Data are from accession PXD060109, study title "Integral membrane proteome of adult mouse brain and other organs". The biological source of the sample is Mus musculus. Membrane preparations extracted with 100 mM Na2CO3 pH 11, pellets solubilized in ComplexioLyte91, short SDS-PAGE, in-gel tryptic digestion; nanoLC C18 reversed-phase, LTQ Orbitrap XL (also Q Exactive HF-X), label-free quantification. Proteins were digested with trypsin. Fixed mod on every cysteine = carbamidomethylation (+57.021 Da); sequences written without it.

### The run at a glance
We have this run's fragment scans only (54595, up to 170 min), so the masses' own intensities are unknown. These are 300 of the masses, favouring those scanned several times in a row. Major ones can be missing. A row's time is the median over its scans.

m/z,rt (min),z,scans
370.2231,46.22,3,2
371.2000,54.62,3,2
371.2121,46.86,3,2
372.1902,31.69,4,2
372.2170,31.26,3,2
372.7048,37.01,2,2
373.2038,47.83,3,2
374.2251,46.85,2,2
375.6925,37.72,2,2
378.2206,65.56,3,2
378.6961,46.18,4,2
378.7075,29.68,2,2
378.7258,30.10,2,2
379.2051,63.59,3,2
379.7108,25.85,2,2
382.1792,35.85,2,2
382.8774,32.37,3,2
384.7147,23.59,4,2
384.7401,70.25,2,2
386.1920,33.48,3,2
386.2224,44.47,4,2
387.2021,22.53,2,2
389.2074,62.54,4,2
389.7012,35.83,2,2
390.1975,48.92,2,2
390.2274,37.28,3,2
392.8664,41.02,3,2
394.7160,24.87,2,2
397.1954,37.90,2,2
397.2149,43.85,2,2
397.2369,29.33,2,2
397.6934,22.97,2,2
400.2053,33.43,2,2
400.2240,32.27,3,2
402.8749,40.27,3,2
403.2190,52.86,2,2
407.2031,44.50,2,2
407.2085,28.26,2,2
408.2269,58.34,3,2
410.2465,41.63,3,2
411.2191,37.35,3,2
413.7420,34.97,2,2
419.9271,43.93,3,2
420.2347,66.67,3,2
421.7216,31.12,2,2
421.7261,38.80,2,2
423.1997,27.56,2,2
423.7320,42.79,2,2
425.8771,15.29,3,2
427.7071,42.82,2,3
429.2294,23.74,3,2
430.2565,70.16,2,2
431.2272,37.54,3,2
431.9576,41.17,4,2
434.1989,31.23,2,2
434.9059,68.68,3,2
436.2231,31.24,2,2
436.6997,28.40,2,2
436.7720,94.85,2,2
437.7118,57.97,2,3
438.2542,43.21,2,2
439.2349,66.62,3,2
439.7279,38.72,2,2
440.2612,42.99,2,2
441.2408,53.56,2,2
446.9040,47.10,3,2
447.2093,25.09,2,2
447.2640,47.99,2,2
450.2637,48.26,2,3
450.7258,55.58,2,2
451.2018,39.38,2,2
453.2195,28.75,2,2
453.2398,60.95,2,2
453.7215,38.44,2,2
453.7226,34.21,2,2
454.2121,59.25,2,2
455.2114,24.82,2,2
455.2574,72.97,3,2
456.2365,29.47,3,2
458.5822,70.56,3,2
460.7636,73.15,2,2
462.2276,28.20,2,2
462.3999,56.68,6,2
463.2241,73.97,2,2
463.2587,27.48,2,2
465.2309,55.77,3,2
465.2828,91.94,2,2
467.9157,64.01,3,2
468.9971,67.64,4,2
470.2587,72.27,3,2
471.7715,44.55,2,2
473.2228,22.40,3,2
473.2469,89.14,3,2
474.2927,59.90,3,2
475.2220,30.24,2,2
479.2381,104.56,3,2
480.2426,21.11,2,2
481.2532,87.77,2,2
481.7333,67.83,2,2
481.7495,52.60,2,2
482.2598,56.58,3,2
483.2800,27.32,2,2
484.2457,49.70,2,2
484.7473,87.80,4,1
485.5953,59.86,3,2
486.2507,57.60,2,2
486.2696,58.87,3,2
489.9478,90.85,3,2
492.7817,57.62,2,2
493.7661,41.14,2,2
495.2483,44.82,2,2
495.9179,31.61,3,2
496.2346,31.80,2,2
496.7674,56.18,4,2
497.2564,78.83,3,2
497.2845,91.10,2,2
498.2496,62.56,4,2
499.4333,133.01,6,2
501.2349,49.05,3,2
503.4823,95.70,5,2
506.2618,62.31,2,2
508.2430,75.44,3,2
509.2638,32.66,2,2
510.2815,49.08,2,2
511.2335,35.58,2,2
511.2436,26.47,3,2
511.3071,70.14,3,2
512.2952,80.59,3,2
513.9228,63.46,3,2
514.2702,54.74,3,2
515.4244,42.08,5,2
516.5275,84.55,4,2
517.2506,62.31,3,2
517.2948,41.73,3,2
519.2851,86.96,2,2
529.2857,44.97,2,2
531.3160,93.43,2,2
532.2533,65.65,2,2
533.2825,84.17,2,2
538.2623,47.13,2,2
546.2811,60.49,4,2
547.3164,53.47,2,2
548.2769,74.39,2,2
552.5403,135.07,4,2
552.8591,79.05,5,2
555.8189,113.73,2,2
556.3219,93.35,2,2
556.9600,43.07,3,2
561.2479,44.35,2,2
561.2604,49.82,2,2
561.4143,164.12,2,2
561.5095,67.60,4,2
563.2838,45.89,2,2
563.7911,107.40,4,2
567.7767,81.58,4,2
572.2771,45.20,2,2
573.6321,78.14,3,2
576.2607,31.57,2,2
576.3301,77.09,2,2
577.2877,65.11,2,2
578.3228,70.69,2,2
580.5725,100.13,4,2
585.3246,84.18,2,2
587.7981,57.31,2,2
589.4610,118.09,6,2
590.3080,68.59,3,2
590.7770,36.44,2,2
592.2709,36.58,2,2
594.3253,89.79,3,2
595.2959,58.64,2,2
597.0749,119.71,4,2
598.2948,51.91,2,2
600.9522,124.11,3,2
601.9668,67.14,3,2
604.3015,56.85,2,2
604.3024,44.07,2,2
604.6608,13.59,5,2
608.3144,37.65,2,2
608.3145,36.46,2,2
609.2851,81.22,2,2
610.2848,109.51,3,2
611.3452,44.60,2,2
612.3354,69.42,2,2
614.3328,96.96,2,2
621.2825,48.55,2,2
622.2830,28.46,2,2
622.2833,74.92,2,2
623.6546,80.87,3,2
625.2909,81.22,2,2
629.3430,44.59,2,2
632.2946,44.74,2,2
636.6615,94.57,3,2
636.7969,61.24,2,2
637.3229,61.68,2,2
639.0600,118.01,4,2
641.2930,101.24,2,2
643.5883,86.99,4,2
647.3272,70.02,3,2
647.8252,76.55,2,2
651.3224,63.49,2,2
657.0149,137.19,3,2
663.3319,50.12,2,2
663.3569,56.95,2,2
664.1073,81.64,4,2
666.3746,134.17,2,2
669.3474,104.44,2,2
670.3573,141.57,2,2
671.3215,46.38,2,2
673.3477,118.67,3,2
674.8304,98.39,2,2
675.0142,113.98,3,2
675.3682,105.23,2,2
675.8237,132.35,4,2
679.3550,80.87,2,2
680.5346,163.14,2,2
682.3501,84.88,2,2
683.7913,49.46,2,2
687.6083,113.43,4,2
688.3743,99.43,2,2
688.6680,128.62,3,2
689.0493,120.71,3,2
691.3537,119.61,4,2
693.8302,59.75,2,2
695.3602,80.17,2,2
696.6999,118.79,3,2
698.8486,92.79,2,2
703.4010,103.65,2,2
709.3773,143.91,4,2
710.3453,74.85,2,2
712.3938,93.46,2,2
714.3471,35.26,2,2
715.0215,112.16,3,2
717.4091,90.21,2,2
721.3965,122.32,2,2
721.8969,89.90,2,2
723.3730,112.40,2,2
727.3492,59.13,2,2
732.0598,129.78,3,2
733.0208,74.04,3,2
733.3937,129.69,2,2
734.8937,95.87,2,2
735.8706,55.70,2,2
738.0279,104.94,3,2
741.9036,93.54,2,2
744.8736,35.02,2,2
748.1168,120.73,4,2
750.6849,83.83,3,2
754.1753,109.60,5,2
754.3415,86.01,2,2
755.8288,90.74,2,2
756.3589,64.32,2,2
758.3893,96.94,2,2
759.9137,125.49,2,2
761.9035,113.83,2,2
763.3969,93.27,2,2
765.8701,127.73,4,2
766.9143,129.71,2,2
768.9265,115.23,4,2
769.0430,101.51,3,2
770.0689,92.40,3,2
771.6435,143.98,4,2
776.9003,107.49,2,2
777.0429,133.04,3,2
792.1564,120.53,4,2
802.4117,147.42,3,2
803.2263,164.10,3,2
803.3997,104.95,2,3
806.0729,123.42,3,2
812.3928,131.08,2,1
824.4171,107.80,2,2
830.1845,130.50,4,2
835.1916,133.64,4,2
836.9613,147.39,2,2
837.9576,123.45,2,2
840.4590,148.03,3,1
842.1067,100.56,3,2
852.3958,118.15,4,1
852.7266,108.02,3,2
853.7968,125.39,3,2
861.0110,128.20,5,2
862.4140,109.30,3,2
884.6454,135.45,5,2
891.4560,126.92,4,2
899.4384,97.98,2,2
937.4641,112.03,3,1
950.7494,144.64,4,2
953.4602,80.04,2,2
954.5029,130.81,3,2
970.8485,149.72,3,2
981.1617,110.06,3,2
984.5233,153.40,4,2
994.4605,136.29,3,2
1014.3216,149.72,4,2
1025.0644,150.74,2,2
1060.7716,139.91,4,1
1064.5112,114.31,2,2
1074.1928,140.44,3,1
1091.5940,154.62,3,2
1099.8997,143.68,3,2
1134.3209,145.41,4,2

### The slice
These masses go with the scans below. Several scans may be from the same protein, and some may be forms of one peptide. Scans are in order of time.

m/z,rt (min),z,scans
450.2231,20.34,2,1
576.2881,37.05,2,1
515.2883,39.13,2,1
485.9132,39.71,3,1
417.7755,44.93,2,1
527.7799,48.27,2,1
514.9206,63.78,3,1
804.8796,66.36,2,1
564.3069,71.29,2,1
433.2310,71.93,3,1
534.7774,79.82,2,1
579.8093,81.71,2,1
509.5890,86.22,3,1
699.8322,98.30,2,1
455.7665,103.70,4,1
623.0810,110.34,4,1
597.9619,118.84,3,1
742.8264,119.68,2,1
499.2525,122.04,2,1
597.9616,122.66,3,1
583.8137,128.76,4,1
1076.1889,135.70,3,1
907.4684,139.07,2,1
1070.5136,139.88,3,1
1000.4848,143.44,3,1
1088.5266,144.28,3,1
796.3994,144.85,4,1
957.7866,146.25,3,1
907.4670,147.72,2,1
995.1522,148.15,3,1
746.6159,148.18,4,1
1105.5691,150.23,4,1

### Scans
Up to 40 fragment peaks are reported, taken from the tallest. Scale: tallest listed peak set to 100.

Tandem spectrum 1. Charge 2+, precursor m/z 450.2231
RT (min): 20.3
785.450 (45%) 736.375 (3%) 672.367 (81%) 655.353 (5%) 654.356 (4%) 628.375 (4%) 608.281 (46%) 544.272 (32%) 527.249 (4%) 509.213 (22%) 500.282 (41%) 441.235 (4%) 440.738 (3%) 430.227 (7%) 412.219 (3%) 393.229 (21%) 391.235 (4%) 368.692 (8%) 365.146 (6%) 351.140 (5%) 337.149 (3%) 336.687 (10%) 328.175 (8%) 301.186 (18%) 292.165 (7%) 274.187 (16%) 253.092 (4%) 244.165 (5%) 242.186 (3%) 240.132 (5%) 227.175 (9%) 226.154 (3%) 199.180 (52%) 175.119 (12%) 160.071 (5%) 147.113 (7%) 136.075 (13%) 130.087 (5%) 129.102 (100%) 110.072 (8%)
Plausible peptides:
1. YKVSSCR [fairly confident, 95%]
Source protein: Integrin beta-2 (Itgb2, P11835)
What each peak is:
136.075,immonium Y
175.119,y1
292.165,b2
368.692,y6^2
391.235,b3
509.213,y4
608.281,y5
736.375,y6

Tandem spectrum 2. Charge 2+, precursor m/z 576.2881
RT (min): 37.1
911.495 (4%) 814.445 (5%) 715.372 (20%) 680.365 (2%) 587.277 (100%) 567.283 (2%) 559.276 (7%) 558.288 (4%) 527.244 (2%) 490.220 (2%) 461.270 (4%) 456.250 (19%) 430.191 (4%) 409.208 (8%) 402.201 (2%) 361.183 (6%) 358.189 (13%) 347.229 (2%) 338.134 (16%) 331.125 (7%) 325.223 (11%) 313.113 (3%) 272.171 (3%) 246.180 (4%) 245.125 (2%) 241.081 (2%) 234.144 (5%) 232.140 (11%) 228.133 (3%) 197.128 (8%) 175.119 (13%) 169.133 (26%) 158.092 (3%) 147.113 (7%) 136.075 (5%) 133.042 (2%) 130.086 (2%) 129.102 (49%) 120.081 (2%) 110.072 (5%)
Plausible peptides:
1. [Gln->pyro-Glu]-QEPVKPEEGR [confident, 99%]
Source protein: Transforming protein RhoA (Rhoa, Q9QUI0)
What each peak is:
158.092,y1-NH3
169.133,int PV-CO
175.119,y1
197.128,int PV
232.140,y2
241.081,b2
325.223,int PVK
338.134,b3
358.189,y6^2
361.183,y3
456.250,y8^2
490.220,y4
567.283,precursor-H2O^2
587.277,y5
680.365,int PVKPEE
715.372,y6
814.445,y7
911.495,y8

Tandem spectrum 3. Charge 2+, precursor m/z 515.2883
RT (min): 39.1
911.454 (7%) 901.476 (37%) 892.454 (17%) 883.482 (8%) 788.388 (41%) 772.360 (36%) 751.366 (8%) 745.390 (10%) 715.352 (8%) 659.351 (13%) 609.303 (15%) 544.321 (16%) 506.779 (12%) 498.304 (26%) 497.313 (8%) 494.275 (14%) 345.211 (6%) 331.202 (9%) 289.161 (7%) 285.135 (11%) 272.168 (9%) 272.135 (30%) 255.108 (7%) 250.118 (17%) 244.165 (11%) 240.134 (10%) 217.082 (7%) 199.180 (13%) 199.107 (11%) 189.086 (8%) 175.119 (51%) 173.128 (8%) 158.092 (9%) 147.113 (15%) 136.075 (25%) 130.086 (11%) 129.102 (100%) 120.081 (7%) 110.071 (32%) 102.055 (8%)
Plausible peptides:
1. KLEDQLQR [confident, 99%]
Source protein: Motile sperm domain-containing protein 2 (Mospd2, Q9CWP6)
What each peak is:
102.055,immonium E
158.092,y1-NH3
175.119,y1
506.779,precursor-NH3^2
544.321,y4
659.351,y5
788.388,y6
901.476,y7

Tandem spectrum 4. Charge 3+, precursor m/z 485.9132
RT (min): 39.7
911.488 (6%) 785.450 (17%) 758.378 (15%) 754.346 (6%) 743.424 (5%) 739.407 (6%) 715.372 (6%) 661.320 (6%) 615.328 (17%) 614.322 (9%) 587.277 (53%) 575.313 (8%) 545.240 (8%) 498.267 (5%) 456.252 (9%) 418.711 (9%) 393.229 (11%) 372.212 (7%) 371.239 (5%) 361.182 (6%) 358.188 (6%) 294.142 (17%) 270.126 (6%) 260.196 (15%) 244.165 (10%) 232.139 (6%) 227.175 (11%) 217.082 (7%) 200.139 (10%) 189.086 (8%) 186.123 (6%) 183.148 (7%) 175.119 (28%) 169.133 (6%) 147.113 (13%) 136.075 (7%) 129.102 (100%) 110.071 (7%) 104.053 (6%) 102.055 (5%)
Compared with scan 2, the neutral mass is about 304.16 Da heavier. The peaks in common include scan 2's y1, y2, y3, y5, y6, y6^2, y8 and y8^2. Shifted by that mass: that scan's b2 to 545.240 (b4 here).
Plausible peptides:
1. [Formyl]-MKQEPVKPEEGR [leaning, 80%]
2. MK[Formyl]QEPVKPEEGR [doubtful, 5%]
These differ only in where the modification sits.
Source protein: Transforming protein RhoA (Rhoa, Q9QUI0)
What each peak is (best match):
102.055,immonium E
104.053,immonium M
175.119,y1
232.139,y2
270.126,b2-H2O
294.142,y5^2
358.188,y6^2
361.182,y3
456.252,y8^2
545.240,b4
587.277,y5
715.372,y6
911.488,y8

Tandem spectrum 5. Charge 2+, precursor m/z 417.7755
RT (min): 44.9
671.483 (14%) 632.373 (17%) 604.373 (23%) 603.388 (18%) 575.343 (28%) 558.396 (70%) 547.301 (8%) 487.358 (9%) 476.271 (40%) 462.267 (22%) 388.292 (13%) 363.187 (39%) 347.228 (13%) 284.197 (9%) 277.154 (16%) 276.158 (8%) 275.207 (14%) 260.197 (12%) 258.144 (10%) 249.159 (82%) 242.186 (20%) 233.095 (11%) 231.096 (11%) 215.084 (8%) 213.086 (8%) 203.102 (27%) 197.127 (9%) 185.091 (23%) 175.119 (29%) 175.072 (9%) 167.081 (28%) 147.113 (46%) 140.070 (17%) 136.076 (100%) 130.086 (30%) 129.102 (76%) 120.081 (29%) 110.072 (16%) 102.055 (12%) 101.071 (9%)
Plausible peptides:
1. YIAVLKK [fairly confident, 95%]
Source protein: ER membrane protein complex subunit 1 (Emc1, Q8C7X2)
What each peak is:
129.102,y1-H2O
130.086,y1-NH3
136.076,immonium Y
147.113,y1
242.186,int LK
249.159,a2
275.207,y2
277.154,b2
284.197,int IAV
388.292,y3
487.358,y4
558.396,y5
671.483,y6

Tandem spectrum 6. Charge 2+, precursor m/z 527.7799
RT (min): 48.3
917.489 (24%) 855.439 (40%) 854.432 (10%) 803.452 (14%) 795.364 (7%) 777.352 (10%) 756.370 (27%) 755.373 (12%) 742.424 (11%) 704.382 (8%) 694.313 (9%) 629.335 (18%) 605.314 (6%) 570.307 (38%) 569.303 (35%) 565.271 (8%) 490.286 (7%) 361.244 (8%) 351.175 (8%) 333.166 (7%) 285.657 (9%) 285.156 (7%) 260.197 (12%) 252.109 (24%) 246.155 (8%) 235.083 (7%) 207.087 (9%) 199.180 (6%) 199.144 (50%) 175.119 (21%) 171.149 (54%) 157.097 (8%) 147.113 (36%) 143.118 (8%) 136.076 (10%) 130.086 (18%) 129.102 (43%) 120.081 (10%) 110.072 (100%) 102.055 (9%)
Plausible peptides:
1. HNVVDETLK [confident, 99%]
Source protein: Motile sperm domain-containing protein 2 (Mospd2, Q9CWP6)
What each peak is:
102.055,immonium E
110.072,immonium H
129.102,y1-H2O
130.086,y1-NH3
147.113,y1
171.149,int VV-CO
199.144,int VV
235.083,b2-NH3
252.109,b2
260.197,y2
333.166,b3-H2O
351.175,b3
361.244,y3
490.286,y4
565.271,b5
605.314,y5
694.313,b6
704.382,y6
777.352,b7-H2O
795.364,b7
803.452,y7
917.489,y8

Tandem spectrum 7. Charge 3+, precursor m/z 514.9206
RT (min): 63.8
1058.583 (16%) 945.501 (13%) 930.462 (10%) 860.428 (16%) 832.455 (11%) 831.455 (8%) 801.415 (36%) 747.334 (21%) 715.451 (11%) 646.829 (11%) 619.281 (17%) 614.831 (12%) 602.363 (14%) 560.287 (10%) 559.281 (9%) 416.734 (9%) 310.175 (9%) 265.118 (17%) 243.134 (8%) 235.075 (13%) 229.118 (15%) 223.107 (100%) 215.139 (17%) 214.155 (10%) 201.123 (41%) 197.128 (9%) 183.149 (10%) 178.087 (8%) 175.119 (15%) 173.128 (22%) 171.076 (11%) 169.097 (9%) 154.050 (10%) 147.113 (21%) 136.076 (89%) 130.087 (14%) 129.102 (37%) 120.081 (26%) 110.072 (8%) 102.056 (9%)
Plausible peptides:
1. SYSM[Oxidation]LDDLNNVKK [confident, 99%]
Source protein: Integrin beta-2 (Itgb2, P11835)
What each peak is:
129.102,y1-H2O
130.087,y1-NH3
136.076,immonium Y
147.113,y1
223.107,a2
602.363,y5
614.831,y11-CH4SO^2
646.829,y11^2
715.451,y6
945.501,y8
1058.583,y9

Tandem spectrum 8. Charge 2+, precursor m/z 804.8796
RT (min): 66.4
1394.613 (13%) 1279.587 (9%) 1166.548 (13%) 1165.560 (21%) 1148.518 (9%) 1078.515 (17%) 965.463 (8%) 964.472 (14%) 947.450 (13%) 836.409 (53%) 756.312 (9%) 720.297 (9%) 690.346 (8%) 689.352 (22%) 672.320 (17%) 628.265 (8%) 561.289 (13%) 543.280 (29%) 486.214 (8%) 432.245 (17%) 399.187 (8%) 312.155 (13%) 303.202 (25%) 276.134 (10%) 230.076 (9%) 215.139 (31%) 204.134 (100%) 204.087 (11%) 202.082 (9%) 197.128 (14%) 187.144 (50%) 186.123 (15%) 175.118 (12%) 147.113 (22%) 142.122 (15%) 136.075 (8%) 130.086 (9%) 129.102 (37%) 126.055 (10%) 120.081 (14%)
Plausible peptides:
1. LTDNSNQFQT[Formyl]EVGK [fairly confident, 90%]
Source protein: Integrin beta-2 (Itgb2, P11835)
What each peak is:
120.081,immonium F
129.102,y1-H2O
130.086,y1-NH3
147.113,y1
186.123,y2-H2O
187.144,a2
197.128,b2-H2O
202.082,int NS
204.134,y2
215.139,b2
230.076,int DN
276.134,int QF
303.202,y3
312.155,b3-H2O
432.245,y4
543.280,y5-H2O
561.289,y5
672.320,y6-NH3
689.352,y6
756.312,b7-NH3
836.409,y7
947.450,y8-NH3
964.472,y8
1078.515,y9
1148.518,y10-NH3
1279.587,y11
1394.613,y12

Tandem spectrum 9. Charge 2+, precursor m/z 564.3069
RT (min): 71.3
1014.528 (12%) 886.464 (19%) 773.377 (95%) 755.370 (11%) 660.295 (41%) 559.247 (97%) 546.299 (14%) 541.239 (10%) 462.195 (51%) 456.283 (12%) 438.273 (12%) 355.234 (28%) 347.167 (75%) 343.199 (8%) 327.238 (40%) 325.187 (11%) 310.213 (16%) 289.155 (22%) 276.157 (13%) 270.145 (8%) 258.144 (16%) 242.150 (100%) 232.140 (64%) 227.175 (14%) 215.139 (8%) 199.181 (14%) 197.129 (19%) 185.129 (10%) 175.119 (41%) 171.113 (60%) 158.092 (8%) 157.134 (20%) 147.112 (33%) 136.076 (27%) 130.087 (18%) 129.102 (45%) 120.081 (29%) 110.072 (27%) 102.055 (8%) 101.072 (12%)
Plausible peptides:
1. LGAILTPN[Deamidated]DGR [confident, 99%]
Source protein: Integrin beta-2 (Itgb2, P11835)
What each peak is:
157.134,int AI-CO
158.092,y1-NH3
171.113,b2
175.119,y1
185.129,int AI
197.129,int LT-H2O
199.181,int IL-CO
215.139,int LT
227.175,int IL
232.140,y2
242.150,b3
327.238,a4
347.167,y3
355.234,b4
462.195,y4
541.239,y5-H2O
559.247,y5
660.295,y6
755.370,y7-H2O
773.377,y7
886.464,y8
1014.528,y10

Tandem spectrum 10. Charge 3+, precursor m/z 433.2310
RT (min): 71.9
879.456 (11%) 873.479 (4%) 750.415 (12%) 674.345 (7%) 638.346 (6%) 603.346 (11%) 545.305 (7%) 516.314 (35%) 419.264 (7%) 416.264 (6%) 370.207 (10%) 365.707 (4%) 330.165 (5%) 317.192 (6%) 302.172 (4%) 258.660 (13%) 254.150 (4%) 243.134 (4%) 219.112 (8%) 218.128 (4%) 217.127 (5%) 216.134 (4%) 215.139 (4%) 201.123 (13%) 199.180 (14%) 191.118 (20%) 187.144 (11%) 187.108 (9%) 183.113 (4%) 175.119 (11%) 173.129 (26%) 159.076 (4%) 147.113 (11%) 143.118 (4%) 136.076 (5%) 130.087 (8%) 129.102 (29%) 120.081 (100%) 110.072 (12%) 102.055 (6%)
Plausible peptides:
1. FASLEFSPGSKK [confident, 99%]
Source protein: ER membrane protein complex subunit 1 (Emc1, Q8C7X2)
What each peak is:
102.055,immonium E
120.081,immonium F
129.102,y1-H2O
130.087,y1-NH3
147.113,y1
159.076,int AS
173.129,int SL-CO
183.113,int SL-H2O
191.118,a2
201.123,int SL
215.139,int LE-CO
216.134,int SK
219.112,b2
243.134,int LE
258.660,y5^2
330.165,int SLE
370.207,int PGSK
419.264,y4
516.314,y5
603.346,y6
750.415,y7
879.456,y8

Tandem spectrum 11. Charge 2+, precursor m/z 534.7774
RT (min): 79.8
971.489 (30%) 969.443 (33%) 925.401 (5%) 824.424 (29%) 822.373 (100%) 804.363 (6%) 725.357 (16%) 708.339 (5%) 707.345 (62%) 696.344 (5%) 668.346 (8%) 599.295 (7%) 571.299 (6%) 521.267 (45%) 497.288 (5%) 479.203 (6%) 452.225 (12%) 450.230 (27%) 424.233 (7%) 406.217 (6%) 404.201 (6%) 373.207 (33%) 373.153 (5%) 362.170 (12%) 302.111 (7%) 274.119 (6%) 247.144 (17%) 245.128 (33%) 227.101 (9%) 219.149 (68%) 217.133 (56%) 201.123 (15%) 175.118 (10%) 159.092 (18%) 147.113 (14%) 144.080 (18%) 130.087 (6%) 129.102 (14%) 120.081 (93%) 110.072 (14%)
Plausible peptides:
1. PFVNTHPEK [confident, 99%]
Source protein: Integrin beta-2 (Itgb2, P11835)
What each peak is:
110.072,immonium H
120.081,immonium F
129.102,y1-H2O
130.087,y1-NH3
147.113,y1
217.133,a2
219.149,int FV-CO
227.101,int PE
245.128,b2
247.144,int FV
373.207,y3
404.201,y7-NH3^2
452.225,int VNTH
668.346,a6
696.344,b6
707.345,y6-H2O
725.357,y6
824.424,y7
971.489,y8

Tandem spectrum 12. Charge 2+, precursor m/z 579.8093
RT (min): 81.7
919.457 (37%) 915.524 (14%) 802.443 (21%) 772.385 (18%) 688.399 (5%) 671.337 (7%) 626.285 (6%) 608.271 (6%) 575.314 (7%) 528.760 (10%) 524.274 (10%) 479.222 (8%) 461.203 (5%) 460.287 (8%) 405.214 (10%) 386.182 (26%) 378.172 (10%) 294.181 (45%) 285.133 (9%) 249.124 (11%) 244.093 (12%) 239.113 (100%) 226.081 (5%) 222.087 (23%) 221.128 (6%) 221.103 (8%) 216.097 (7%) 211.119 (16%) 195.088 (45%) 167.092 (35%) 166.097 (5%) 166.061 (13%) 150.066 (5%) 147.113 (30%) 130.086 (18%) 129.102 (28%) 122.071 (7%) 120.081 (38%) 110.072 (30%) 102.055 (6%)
Plausible peptides:
1. NEINIDTLAR [fairly confident, 90%]
Source protein: ER membrane protein complex subunit 1 (Emc1, Q8C7X2)
What each peak is:
102.055,immonium E
216.097,a2
226.081,b2-H2O
244.093,b2
460.287,y4
575.314,y5
688.399,y6
802.443,y7
915.524,y8
Further peaks fit a co-eluting peptide: THFTFTEFK [z=2] - y1 147.113, b2 239.113, y2 294.181, b3 386.182, y4 524.274, y5 671.337, y6 772.385, y7 919.457

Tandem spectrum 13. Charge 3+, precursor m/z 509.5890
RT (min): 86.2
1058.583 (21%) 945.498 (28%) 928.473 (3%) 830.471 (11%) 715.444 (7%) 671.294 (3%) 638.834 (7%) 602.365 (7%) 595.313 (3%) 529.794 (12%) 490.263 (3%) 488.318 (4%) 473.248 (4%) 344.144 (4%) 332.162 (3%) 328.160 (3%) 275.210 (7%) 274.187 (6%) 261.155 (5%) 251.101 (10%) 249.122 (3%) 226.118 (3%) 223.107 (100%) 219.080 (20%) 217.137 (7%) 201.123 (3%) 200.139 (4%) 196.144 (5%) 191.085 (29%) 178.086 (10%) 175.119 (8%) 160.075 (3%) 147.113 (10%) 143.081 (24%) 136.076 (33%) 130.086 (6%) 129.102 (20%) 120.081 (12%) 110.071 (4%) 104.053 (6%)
Against scan 7, this peptide measures about 15.99 Da lighter. Shared peaks include scan 7's y1, y5, y6, y8 and y9. Moved by the same mass, divided by the ion's charge: scan 7's y11^2 to 638.834.
Plausible peptides:
1. SYSMLDDLNNVKK [confident, 99%]
Source protein: Integrin beta-2 (Itgb2, P11835)
What each peak is:
104.053,immonium M
129.102,y1-H2O
130.086,y1-NH3
136.076,immonium Y
147.113,y1
191.085,int SM-CO
219.080,int SM
223.107,a2
251.101,b2
275.210,y2
328.160,int NNV
332.162,int SML
344.144,int LDD
473.248,y8^2
488.318,y4
529.794,y9^2
595.313,y10^2
602.365,y5
638.834,y11^2
715.444,y6
830.471,y7
928.473,y8-NH3
945.498,y8
1058.583,y9

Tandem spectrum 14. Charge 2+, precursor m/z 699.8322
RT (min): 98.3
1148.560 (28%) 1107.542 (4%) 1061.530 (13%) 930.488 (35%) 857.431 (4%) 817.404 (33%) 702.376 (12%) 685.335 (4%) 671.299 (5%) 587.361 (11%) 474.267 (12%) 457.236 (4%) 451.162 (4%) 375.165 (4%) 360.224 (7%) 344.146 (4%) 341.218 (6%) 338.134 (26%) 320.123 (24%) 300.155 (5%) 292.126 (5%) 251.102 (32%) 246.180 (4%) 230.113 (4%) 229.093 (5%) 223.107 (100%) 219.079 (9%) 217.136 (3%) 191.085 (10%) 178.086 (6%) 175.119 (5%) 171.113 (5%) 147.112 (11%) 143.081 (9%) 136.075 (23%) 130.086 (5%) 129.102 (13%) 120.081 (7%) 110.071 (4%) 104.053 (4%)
Compared with scan 13, the neutral mass is about 128.10 Da lighter. Shared peaks include that scan's b2 and y1. Moved by the same mass: scan 13's y4 to 360.224 (y3 here), y5 to 474.267 (y4 here), y7 to 702.376 (y6 here), y8 to 817.404 (y7 here), y9 to 930.488 (y8 here).
Plausible peptides:
1. SYSMLDDLNNVK [confident, 99%]
Source protein: Integrin beta-2 (Itgb2, P11835)
What each peak is:
104.053,immonium M
129.102,y1-H2O
130.086,y1-NH3
136.075,immonium Y
147.112,y1
191.085,int SM-CO
219.079,int SM
223.107,a2
229.093,int NN
246.180,y2
251.102,b2
320.123,b3-H2O
338.134,b3
344.146,int LDD
360.224,y3
451.162,b4-H2O
457.236,y4-NH3
474.267,y4
702.376,y6
817.404,y7
930.488,y8
1061.530,y9
1148.560,y10

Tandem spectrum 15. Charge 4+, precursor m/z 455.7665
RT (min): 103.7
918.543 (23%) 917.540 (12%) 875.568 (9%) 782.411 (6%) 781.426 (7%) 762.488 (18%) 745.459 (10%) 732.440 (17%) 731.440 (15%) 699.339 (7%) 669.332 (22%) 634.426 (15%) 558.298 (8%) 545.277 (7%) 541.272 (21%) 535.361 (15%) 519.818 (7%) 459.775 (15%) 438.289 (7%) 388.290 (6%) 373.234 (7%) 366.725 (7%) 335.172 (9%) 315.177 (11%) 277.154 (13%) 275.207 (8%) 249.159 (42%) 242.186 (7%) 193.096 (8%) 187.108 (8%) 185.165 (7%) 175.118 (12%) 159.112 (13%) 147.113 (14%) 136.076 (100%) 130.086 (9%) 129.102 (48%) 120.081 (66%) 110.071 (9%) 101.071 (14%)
Plausible peptides:
1. GTRPEQLYIQVFLKK [confident, 99%]
Source protein: ER membrane protein complex subunit 1 (Emc1, Q8C7X2)
What each peak is:
101.071,immonium Q
120.081,immonium F
129.102,y1-H2O
130.086,y1-NH3
136.076,immonium Y
147.113,y1
242.186,int LK
249.159,int LY-CO
275.207,y2
277.154,int LY
315.177,b3
335.172,b6^2
373.234,y6-NH3^2
388.290,y3
438.289,y7^2
519.818,y8^2
535.361,y4
541.272,b5
634.426,y5
669.332,b6
745.459,y6-NH3
762.488,y6
782.411,b7
875.568,y7

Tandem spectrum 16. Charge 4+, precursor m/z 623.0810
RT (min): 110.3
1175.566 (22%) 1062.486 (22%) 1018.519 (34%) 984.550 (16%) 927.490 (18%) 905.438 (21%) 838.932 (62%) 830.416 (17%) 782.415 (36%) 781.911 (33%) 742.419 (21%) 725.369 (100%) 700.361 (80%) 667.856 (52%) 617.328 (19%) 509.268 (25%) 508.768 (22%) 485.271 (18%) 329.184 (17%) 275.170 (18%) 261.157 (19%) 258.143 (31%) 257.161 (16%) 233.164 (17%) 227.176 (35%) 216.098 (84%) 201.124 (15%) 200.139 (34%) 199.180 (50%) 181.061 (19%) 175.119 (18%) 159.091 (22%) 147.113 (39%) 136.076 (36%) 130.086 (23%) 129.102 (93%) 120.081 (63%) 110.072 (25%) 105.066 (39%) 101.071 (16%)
Plausible peptides:
1. SQIKNEINIDTLARDEFNLQK [confident, 99%]
Source protein: ER membrane protein complex subunit 1 (Emc1, Q8C7X2)
What each peak is:
101.071,immonium Q
120.081,immonium F
129.102,y1-H2O
130.086,y1-NH3
147.113,y1
216.098,b2
257.161,y2-H2O
258.143,y2-NH3
275.170,y2
329.184,b3
485.271,y4-NH3
617.328,y10^2
667.856,y11^2
700.361,b6
725.369,y12^2
781.911,y13^2
782.415,y13^2+i
830.416,y14-NH3^2
838.932,y14^2
927.490,b8

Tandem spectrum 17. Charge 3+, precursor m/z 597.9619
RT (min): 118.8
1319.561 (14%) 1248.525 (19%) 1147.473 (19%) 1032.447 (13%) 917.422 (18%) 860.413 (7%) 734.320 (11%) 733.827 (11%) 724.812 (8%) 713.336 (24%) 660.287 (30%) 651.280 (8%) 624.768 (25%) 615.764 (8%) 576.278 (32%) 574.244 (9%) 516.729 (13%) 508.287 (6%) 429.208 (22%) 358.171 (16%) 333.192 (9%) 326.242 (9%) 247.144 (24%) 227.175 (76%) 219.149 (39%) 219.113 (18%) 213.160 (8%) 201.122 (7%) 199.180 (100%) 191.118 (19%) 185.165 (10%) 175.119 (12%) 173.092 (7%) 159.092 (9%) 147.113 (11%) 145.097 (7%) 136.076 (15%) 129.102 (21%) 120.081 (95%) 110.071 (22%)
Plausible peptides:
1. LLVFATDDGFHFAGD[Dehydrated]GK [fairly confident, 85%]
Source protein: Integrin beta-2 (Itgb2, P11835)
What each peak is:
110.071,immonium H
120.081,immonium F
129.102,y1-H2O
145.097,int AT-CO
147.113,y1
173.092,int AT
185.165,int LV-CO
191.118,int FA-CO
199.180,a2
213.160,int LV
219.113,int FA
219.149,int VF-CO
227.175,b2
247.144,int VF
326.242,b3
358.171,y4
429.208,y5
516.729,y10^2
574.244,y11^2
576.278,y6
615.764,y12-H2O^2
624.768,y12^2
651.280,y13-H2O^2
660.287,y13^2
713.336,y7
724.812,y14-H2O^2
733.827,y14^2
860.413,y8
917.422,y9
1032.447,y10
1147.473,y11
1248.525,y12
1319.561,y13

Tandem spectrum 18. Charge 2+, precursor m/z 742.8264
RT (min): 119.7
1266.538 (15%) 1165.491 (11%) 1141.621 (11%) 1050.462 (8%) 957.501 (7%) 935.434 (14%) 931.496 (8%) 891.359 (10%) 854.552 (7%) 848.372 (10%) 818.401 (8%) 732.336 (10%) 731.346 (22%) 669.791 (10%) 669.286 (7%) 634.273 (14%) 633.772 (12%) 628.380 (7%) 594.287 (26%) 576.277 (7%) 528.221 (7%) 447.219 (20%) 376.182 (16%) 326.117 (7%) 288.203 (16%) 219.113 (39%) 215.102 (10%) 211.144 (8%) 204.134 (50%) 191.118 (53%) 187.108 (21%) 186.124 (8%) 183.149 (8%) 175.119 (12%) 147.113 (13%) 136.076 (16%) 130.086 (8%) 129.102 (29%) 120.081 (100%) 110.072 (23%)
Plausible peptides:
1. FATDDGFHFAGDGK [confident, 99%]
Source protein: Integrin beta-2 (Itgb2, P11835)
What each peak is:
110.072,immonium H
120.081,immonium F
129.102,y1-H2O
130.086,y1-NH3
147.113,y1
186.124,y2-H2O
187.108,y2-NH3
191.118,a2
204.134,y2
219.113,b2
376.182,y4
447.219,y5
576.277,y6-H2O
594.287,y6
633.772,y12^2
634.273,y12^2+i
669.286,y13^2
669.791,y13^2+i
731.346,y7
891.359,b8
935.434,y9
1050.462,y10
1165.491,y11
1266.538,y12

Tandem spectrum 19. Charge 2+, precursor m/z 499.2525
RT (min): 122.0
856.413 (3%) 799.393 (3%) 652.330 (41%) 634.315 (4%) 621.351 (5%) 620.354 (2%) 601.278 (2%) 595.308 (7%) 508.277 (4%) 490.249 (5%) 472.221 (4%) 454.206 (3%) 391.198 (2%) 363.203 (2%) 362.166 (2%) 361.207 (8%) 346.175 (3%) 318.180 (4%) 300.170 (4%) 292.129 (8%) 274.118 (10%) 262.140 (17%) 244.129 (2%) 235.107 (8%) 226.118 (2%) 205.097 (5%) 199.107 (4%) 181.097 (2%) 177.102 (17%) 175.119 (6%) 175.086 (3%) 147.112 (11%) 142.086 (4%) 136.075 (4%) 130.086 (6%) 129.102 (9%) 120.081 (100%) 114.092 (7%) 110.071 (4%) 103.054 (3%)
Plausible peptides:
1. [Formyl]-IGFGSFVDK [fairly confident, 90%]
Source protein: Integrin beta-2 (Itgb2, P11835) (or a close relative)
What each peak is:
114.092,a1
120.081,immonium F
129.102,y1-H2O
130.086,y1-NH3
142.086,b1
147.112,y1
177.102,int GF-CO
181.097,b2-H2O
199.107,b2
205.097,int GF
235.107,int SF
244.129,y2-H2O
262.140,y2
274.118,int FGS-H2O
292.129,int FGS
318.180,a3
346.175,b3
361.207,y3
391.198,y7-H2O^2
472.221,b5-H2O
490.249,precursor-H2O^2
508.277,y4
595.308,y5
634.315,y6-H2O
652.330,y6
799.393,y7
856.413,y8

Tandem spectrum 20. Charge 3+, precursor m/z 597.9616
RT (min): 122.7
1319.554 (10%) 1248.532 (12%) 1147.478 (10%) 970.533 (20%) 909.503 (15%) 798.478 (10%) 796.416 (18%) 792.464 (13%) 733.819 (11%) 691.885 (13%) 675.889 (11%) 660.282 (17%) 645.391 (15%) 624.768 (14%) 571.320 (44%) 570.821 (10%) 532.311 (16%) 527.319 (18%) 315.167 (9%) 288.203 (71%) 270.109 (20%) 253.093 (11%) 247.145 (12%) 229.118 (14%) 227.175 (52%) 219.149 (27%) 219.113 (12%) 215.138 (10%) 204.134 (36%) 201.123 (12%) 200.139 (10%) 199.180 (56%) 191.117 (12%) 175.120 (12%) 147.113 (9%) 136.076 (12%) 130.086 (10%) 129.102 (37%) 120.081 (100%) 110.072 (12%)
Plausible peptides:
1. LLVFATD[Dehydrated]DGFHFAGDGK [doubtful, 15%]
2. LLVFATDD[Dehydrated]GFHFAGDGK [doubtful, 10%]
3. LLVFATDDGFHFAGD[Dehydrated]GK [doubtful, 10%]
These differ only in where the modification sits.
Source protein: Integrin beta-2 (Itgb2, P11835), if the peptide is right
What each peak is (best match):
110.072,immonium H
120.081,immonium F
129.102,y1-H2O
130.086,y1-NH3
147.113,y1
191.117,int FA-CO
199.180,a2
204.134,y2
219.113,int FA
219.149,int VF-CO
227.175,b2
247.145,int VF
270.109,int ATD[Dehydrated]
624.768,y12^2
645.391,b6
660.282,y13^2
733.819,y14^2
1147.478,y11
1248.532,y12
1319.554,y13

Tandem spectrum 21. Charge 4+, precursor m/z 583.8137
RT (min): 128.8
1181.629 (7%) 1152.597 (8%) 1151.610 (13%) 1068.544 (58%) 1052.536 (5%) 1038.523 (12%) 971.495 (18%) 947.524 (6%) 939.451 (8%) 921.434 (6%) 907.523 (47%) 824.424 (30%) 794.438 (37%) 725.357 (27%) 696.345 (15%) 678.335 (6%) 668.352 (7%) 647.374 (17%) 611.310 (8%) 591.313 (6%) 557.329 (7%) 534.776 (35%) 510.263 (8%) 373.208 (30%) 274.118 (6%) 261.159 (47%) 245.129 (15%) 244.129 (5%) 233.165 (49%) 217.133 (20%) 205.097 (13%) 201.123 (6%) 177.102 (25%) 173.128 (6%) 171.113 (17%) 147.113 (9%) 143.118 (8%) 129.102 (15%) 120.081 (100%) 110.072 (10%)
Relative to scan 11, the neutral mass is about 1263.69 Da heavier. Recurring here: that scan's y1, y3, y6, y7 and y8.
Plausible peptides:
1. IGFGSFVDKTVLPFVNTHPEK [confident, 99%]
Source protein: Integrin beta-2 (Itgb2, P11835)
What each peak is:
110.072,immonium H
120.081,immonium F
129.102,y1-H2O
143.118,a2
147.113,y1
171.113,b2
173.128,int TV-CO
177.102,int GF-CO
201.123,int TV
205.097,int GF
217.133,int PF-CO
244.129,int DK
245.129,int PF
373.208,y3
510.263,y4
534.776,y9^2
591.313,y10^2
611.310,y5
696.345,int PFVNTH
725.357,y6
824.424,y7
971.495,y8
1052.536,b10
1068.544,y9
1151.610,b11
1181.629,y10

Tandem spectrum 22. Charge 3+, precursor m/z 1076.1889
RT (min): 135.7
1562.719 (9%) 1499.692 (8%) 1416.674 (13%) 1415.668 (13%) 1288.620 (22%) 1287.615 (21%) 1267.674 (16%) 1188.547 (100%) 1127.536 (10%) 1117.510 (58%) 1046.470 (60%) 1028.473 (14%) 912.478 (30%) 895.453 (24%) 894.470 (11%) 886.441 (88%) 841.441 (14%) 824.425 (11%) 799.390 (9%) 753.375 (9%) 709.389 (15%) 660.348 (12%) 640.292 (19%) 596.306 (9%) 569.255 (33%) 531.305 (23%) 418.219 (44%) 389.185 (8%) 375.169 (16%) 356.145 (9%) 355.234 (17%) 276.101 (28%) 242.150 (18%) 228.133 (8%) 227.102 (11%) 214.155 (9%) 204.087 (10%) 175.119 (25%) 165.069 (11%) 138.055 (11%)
Plausible peptides:
1. QLISGNLDAPEGGLDAIM[Oxidation]QVAACPEEIGWR [confident, 99%]
Source protein: Integrin beta-2 (Itgb2, P11835)
What each peak is:
175.119,y1
214.155,a2
227.102,int PE
228.133,int NL
242.150,b2
276.101,int M[Oxidation]Q
355.234,b3
356.145,int PEE
375.169,int M[Oxidation]QV
389.185,int IM[Oxidation]Q
418.219,y3
531.305,y4
569.255,int PEGGLD
596.306,b6-NH3
660.348,y5
709.389,b7-NH3
841.441,b8
886.441,y7
894.470,b9-H2O
895.453,b9-NH3
912.478,b9
1046.470,y8
1117.510,y9
1188.547,y10
1287.615,y11
1288.620,y11+i
1415.668,y12
1416.674,y12+i
1562.719,y13

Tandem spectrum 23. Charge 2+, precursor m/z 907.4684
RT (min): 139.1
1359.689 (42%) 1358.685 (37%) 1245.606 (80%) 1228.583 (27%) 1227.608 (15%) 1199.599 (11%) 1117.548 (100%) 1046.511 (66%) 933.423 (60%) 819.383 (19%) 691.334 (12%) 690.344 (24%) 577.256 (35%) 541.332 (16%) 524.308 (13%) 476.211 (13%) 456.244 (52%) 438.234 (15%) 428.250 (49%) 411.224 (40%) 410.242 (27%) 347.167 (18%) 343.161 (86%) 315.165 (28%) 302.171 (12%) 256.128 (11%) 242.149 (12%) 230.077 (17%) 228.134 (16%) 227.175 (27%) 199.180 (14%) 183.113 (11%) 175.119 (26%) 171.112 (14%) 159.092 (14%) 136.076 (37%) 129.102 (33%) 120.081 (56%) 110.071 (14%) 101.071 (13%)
Plausible peptides:
1. LGGDLLQALNEITES[Formyl]GR [fairly confident, 85%]
Source protein: Integrin beta-2 (Itgb2, P11835)
What each peak is:
101.071,immonium Q
171.112,b2
175.119,y1
199.180,int LL-CO
227.175,int LL
228.134,b3
230.077,int GGD
242.149,int LQ
315.165,a4
343.161,b4
347.167,y3
428.250,a5
438.234,b5-H2O
456.244,b5
476.211,y4
577.256,y5
690.344,y6
819.383,y7
933.423,y8
1046.511,y9
1117.548,y10
1228.583,y11-NH3
1245.606,y11
1358.685,y12
1359.689,y12+i

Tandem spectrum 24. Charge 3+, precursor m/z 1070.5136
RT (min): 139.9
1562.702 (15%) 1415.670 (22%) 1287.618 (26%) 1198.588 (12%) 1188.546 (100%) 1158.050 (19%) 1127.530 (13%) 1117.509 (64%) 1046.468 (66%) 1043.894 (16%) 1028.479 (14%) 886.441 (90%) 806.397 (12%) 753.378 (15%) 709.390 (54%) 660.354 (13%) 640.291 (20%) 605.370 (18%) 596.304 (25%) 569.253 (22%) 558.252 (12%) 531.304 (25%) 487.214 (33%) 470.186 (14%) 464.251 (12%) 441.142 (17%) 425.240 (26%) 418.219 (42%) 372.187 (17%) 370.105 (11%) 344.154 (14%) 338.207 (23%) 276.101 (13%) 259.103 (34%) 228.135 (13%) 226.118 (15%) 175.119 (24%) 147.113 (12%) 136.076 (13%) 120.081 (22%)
Against scan 22, the neutral mass is about 17.03 Da lighter. The peaks in common include scan 22's y4, y7, y8, y9, y10, y11, y12 and y13. Shifted by that mass: scan 22's b3 to 338.207.
Plausible peptides:
1. [Gln->pyro-Glu]-QLISGNLDAPEGGLDAIM[Oxidation]QVAACPEEIGWR [confident, 99%]
Source protein: Integrin beta-2 (Itgb2, P11835)
What each peak is:
175.119,y1
228.135,int NL
259.103,int SGN
276.101,int M[Oxidation]Q
338.207,b3
372.187,int ISGN
418.219,y3
425.240,b4
464.251,b5-H2O
531.304,y4
569.253,int PEGGLD
596.304,b6
709.390,b7
806.397,b8-H2O
886.441,y7
1046.468,y8
1117.509,y9
1158.050,y21^2
1188.546,y10
1287.618,y11
1415.670,y12
1562.702,y13

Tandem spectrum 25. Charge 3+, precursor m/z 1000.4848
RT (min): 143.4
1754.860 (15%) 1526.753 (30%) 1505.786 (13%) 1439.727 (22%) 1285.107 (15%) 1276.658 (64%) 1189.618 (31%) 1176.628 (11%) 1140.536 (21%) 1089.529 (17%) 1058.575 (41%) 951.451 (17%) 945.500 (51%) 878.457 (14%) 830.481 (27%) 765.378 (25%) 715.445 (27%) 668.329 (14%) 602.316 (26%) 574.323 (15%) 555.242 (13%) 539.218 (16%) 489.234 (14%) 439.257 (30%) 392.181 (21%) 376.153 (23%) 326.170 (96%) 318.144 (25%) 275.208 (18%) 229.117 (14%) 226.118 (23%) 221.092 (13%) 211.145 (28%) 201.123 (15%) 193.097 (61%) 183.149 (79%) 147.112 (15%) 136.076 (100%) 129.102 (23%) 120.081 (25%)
Relative to scan 7, the neutral mass is about 1456.69 Da heavier. The peaks in common include scan 7's y1, y6, y8 and y9.
Plausible peptides:
1. GYPIDLYYLM[Oxidation]DLSYSMLDDLNNVKK [confident, 99%]
Source protein: Integrin beta-2 (Itgb2, P11835)
What each peak is:
129.102,y1-H2O
136.076,immonium Y
147.112,y1
183.149,int PI-CO
193.097,a2
201.123,int LS
211.145,int PI
221.092,b2
229.117,int ID
275.208,y2
318.144,b3
326.170,int PID
376.153,int LM[Oxidation]D
392.181,int DLY
439.257,int PIDL
489.234,int YPID
539.218,int YLM[Oxidation]D
555.242,int DLYY
602.316,int PIDLY
715.445,y6
765.378,int PIDLYY
830.481,y7
945.500,y8
951.451,y16^2
1058.575,y9
1089.529,y18^2
1189.618,y10
1276.658,y11
1285.107,y21^2
1439.727,y12
1526.753,y13
1754.860,y15

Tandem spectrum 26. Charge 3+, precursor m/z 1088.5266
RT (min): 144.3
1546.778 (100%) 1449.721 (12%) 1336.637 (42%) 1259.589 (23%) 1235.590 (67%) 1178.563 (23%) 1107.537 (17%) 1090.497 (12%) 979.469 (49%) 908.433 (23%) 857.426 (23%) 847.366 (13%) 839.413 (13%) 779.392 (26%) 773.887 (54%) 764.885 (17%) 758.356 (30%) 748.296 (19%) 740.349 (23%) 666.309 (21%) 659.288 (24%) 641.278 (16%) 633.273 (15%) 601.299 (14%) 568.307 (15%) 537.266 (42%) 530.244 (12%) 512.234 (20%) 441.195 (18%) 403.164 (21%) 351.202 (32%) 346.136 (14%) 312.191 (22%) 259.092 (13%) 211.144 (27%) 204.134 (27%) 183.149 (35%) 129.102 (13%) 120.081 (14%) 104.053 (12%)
Plausible peptides:
1. EESLAEVVCLEMVDLPLTGAQAELEGEFGK [confident, 99%]
Source protein: ER membrane protein complex subunit 1 (Emc1, Q8C7X2)
What each peak is:
104.053,immonium M
120.081,immonium F
129.102,y1-H2O
183.149,int LP-CO
204.134,y2
211.144,int LP
259.092,b2
312.191,int PLT
351.202,y3
403.164,int CLE
441.195,b4-H2O
512.234,b5-H2O
530.244,b5
537.266,y5
568.307,int PLTGAQ
641.278,b6-H2O
659.288,b6
666.309,y6
740.349,b7-H2O
758.356,b7
764.885,y15-H2O^2
773.887,y15^2
779.392,y7
839.413,b8-H2O
857.426,b8
908.433,y8
979.469,y9
1090.497,y10-NH3
1107.537,y10
1178.563,y11
1235.590,y12
1259.589,b11
1336.637,y13
1449.721,y14
1546.778,y15

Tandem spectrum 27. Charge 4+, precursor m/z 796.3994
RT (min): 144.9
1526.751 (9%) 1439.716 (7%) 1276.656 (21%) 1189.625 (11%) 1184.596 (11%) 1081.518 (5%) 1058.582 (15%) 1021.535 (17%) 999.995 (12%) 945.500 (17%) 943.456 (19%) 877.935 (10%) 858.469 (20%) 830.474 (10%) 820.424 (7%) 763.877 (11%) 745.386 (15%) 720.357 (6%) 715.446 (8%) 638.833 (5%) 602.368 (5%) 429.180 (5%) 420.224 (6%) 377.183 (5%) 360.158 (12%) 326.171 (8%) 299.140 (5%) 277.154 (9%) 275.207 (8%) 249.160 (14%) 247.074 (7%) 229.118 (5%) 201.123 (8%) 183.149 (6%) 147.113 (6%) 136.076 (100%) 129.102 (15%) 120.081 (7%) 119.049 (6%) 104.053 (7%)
Compared with scan 13, this peptide measures about 1655.82 Da heavier. Recurring here: that scan's y1, y2, y5, y6, y7, y8, y9 and y11^2.
Plausible peptides:
1. AKGYPIDLYYLMDLSYSMLDDLNNVKK [confident, 99%]
Source protein: Integrin beta-2 (Itgb2, P11835)
What each peak is:
104.053,immonium M
120.081,b3-H2O^2
129.102,y1-H2O
136.076,immonium Y
147.113,y1
201.123,int LS
229.118,int ID
247.074,int MD
249.160,int LY-CO
275.207,y2
277.154,int LY
326.171,int PID
360.158,int LMD
420.224,b4
602.368,y5
638.833,y11^2
715.446,y6
720.357,y12^2
745.386,b7
763.877,y13^2
820.424,y14^2
830.474,y7
858.469,b8
877.935,y15^2
943.456,y16^2
945.500,y8
999.995,y17^2
1021.535,b9
1058.582,y9
1081.518,y18^2
1184.596,b10
1189.625,y10
1276.656,y11
1439.716,y12
1526.751,y13

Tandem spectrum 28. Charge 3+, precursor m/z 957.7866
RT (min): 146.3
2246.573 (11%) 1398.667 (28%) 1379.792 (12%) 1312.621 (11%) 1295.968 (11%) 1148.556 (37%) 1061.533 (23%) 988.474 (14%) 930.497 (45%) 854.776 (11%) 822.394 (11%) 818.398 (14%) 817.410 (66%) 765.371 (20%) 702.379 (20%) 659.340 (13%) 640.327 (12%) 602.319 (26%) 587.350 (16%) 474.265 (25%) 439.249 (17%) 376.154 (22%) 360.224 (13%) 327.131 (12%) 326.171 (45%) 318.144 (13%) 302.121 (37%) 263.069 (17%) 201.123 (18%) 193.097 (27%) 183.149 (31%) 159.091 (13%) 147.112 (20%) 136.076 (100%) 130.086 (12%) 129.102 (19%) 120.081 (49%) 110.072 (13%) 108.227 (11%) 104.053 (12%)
Relative to scan 25, this peptide measures about 128.09 Da lighter. Shared peaks include scan 25's b3 and y1. Moved by the same mass: that scan's y6 to 587.350 (y5 here), y7 to 702.379 (y6 here), y8 to 817.410 (y7 here), y9 to 930.497 (y8 here), y10 to 1061.533 (y9 here).
Plausible peptides:
1. GYPIDLYYLM[Oxidation]DLSYSMLDDLNNVK [confident, 99%]
Source protein: Integrin beta-2 (Itgb2, P11835)
What each peak is:
104.053,immonium M
129.102,y1-H2O
130.086,y1-NH3
136.076,immonium Y
147.112,y1
193.097,a2
201.123,int LS
263.069,int M[Oxidation]D
318.144,b3
326.171,int PID
327.131,int YY
360.224,y3
376.154,int LM[Oxidation]D
474.265,y4
587.350,y5
602.319,int PIDLY
659.340,b6
702.379,y6
817.410,y7
822.394,b7
930.497,y8
1061.533,y9
1148.556,y10
1398.667,y12

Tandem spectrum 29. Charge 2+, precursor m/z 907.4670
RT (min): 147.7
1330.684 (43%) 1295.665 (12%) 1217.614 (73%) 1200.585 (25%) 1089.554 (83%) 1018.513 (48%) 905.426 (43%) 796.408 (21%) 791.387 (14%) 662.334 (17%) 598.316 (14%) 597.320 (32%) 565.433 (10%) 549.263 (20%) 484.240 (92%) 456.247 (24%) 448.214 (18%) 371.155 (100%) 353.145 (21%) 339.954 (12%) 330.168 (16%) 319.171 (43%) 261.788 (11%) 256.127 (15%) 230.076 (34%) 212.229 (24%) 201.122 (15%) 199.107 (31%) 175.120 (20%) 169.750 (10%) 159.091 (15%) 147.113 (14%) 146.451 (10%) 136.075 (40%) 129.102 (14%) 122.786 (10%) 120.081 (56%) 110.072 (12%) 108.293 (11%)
Plausible peptides:
1. [Formyl]-LGGDLLQALNEITESGR [fairly confident, 85%]
Source protein: Integrin beta-2 (Itgb2, P11835)
What each peak is:
175.120,y1
199.107,b2
230.076,int GGD
256.127,b3
319.171,y3
353.145,b4-H2O
371.155,b4
448.214,y4
456.247,a5
484.240,b5
549.263,y5
597.320,b6
662.334,y6
791.387,y7
796.408,b8
905.426,y8
1018.513,y9
1089.554,y10
1200.585,y11-NH3
1217.614,y11
1330.684,y12

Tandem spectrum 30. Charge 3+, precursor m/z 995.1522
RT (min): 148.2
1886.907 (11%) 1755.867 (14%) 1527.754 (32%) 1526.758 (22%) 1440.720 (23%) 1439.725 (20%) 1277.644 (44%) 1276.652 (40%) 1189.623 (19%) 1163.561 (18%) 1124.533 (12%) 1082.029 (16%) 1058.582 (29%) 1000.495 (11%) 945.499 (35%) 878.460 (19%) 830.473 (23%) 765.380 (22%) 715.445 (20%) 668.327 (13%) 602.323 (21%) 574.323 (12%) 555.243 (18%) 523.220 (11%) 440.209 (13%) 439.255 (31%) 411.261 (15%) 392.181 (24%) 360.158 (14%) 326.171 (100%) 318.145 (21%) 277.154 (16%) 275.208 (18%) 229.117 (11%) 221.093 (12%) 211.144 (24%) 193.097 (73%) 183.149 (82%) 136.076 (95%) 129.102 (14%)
Compared with scan 25, the neutral mass is about 16.00 Da lighter. Shared peaks include that scan's y6, y7, y8, y9, y10, y11, y12 and y13.
Plausible peptides:
1. GYPIDLYYLMDLSYSMLDDLNNVKK [fairly confident, 90%]
Source protein: Integrin beta-2 (Itgb2, P11835)
What each peak is:
129.102,y1-H2O
136.076,immonium Y
183.149,int PI-CO
193.097,a2
211.144,int PI
221.093,b2
229.117,int ID
275.208,y2
277.154,int LY
318.145,b3
326.171,int PID
360.158,int LMD
392.181,int DLY
439.255,int PIDL
523.220,int YLMD
555.243,int DLYY
602.323,int PIDLY
715.445,y6
765.380,int PIDLYY
830.473,y7
945.499,y8
1058.582,y9
1189.623,y10
1276.652,y11
1439.725,y12
1440.720,y12+i
1526.758,y13
1527.754,y13+i

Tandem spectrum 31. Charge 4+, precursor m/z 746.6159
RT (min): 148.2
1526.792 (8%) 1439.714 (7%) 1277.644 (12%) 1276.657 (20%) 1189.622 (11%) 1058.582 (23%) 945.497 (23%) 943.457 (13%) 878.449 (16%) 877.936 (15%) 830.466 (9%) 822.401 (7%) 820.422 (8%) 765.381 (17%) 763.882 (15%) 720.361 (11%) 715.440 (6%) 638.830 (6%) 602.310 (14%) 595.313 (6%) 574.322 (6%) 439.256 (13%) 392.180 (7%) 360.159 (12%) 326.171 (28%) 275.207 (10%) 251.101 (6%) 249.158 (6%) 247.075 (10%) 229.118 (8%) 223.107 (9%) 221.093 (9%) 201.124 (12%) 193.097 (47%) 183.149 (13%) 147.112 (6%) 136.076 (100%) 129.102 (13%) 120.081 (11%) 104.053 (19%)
Same neutral mass as scan 30, in a different charge state and at about the same time. Recurring here: that scan's y2, y6, y7, y8, y9, y10, y11 and y12.
Plausible peptides:
1. GYPIDLYYLMDLSYSMLDDLNNVKK [confident, 99%]
Source protein: Integrin beta-2 (Itgb2, P11835)
What each peak is:
104.053,immonium M
129.102,y1-H2O
136.076,immonium Y
147.112,y1
193.097,a2
201.124,int LS
221.093,b2
223.107,int SY-CO
229.118,int ID
247.075,int MD
251.101,int SY
275.207,y2
326.171,int PID
360.159,int LMD
392.180,int DLY
439.256,int PIDL
595.313,y10^2
638.830,y11^2
715.440,y6
720.361,y12^2
763.882,y13^2
765.381,int PIDLYY
820.422,y14^2
822.401,b7
830.466,y7
877.936,y15^2
943.457,y16^2
945.497,y8
1058.582,y9
1189.622,y10
1276.657,y11
1439.714,y12

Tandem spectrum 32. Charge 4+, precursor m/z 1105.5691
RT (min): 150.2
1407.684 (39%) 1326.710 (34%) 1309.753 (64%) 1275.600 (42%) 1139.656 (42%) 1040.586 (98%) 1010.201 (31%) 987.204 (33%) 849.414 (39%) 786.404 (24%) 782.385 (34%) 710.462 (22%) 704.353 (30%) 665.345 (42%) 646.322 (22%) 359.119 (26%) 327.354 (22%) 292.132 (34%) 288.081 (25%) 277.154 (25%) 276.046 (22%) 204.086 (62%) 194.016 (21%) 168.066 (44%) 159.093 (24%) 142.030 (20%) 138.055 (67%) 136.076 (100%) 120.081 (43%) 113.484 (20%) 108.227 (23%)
Plausible peptides:
1. WVEHLPESDSILYQMVYSYGSGVVWALGIVPFSHVNIVK [tentative, 60%]
Source protein: ER membrane protein complex subunit 1 (Emc1, Q8C7X2), if the peptide is right
What each peak is:
120.081,immonium F
136.076,immonium Y
159.093,immonium W
277.154,int LY
665.345,b5
849.414,b14^2
1040.586,y9
1139.656,y10
1275.600,b11-H2O
1309.753,y12

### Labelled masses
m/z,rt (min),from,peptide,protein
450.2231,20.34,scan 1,YKVSSCR,Itgb2
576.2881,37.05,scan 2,[Gln->pyro-Glu]-QEPVKPEEGR,Rhoa
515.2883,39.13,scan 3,KLEDQLQR,Mospd2
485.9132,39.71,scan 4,[Formyl]-MKQEPVKPEEGR (site uncertain),Rhoa
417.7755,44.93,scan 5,YIAVLKK,Emc1
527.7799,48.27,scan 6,HNVVDETLK,Mospd2
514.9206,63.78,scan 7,SYSM[Oxidation]LDDLNNVKK,Itgb2
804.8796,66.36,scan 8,LTDNSNQFQT[Formyl]EVGK,Itgb2
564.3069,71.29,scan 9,LGAILTPN[Deamidated]DGR,Itgb2
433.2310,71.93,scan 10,FASLEFSPGSKK,Emc1
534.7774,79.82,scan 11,PFVNTHPEK,Itgb2
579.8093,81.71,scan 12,NEINIDTLAR,Emc1
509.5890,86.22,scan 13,SYSMLDDLNNVKK,Itgb2
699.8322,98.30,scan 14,SYSMLDDLNNVK,Itgb2
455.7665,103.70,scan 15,GTRPEQLYIQVFLKK,Emc1
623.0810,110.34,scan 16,SQIKNEINIDTLARDEFNLQK,Emc1
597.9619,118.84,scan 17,LLVFATDDGFHFAGD[Dehydrated]GK,Itgb2
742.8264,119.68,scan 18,FATDDGFHFAGDGK,Itgb2
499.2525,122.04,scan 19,[Formyl]-IGFGSFVDK,Itgb2 (or a close relative)
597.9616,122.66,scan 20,LLVFATD[Dehydrated]DGFHFAGDGK (only a guess),"Itgb2, if the peptide is right"
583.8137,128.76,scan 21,IGFGSFVDKTVLPFVNTHPEK,Itgb2
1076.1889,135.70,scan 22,QLISGNLDAPEGGLDAIM[Oxidation]QVAACPEEIGWR,Itgb2
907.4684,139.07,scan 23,LGGDLLQALNEITES[Formyl]GR,Itgb2
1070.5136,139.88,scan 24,[Gln->pyro-Glu]-QLISGNLDAPEGGLDAIM[Oxidation]QVAACPEEIGWR,Itgb2
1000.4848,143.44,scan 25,GYPIDLYYLM[Oxidation]DLSYSMLDDLNNVKK,Itgb2
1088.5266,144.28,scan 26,EESLAEVVCLEMVDLPLTGAQAELEGEFGK,Emc1
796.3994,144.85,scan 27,AKGYPIDLYYLMDLSYSMLDDLNNVKK,Itgb2
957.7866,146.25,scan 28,GYPIDLYYLM[Oxidation]DLSYSMLDDLNNVK,Itgb2
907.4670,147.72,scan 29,[Formyl]-LGGDLLQALNEITESGR,Itgb2
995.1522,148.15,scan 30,GYPIDLYYLMDLSYSMLDDLNNVKK,Itgb2
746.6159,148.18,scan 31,GYPIDLYYLMDLSYSMLDDLNNVKK,Itgb2
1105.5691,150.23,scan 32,WVEHLPESDSILYQMVYSYGSGVVWALGIVPFSHVNIVK (uncertain),"Emc1, if the peptide is right"

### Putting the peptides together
- Scans 1, 7, 8, 9, 11, 13, 14, 17, 18, 19, 21, 22, 23, 24, 25, 27, 28, 29, 30 and 31: 15 peptides of Integrin beta-2 (Itgb2, P11835). These scans cover residues 29-35, 123-187, 211-254 and 259-286 of its 771 residues. 1 of the peptides could also come from a close relative. Scan 20 may belong here too.
- Scans 2 and 4: 2 peptides of Transforming protein RhoA (Rhoa, Q9QUI0). These scans cover residues 134-145 of its 193 residues.
- Scans 3 and 6: 2 peptides of Motile sperm domain-containing protein 2 (Mospd2, Q9CWP6). These scans cover residues 55-63 and 483-490 of its 518 residues.
- Scans 5, 10, 12, 15, 16 and 26: 6 peptides of ER membrane protein complex subunit 1 (Emc1, Q8C7X2). These scans cover residues 43-54, 143-149, 400-414, 447-476 and 518-538 of its 997 residues. Scan 32 may belong here too.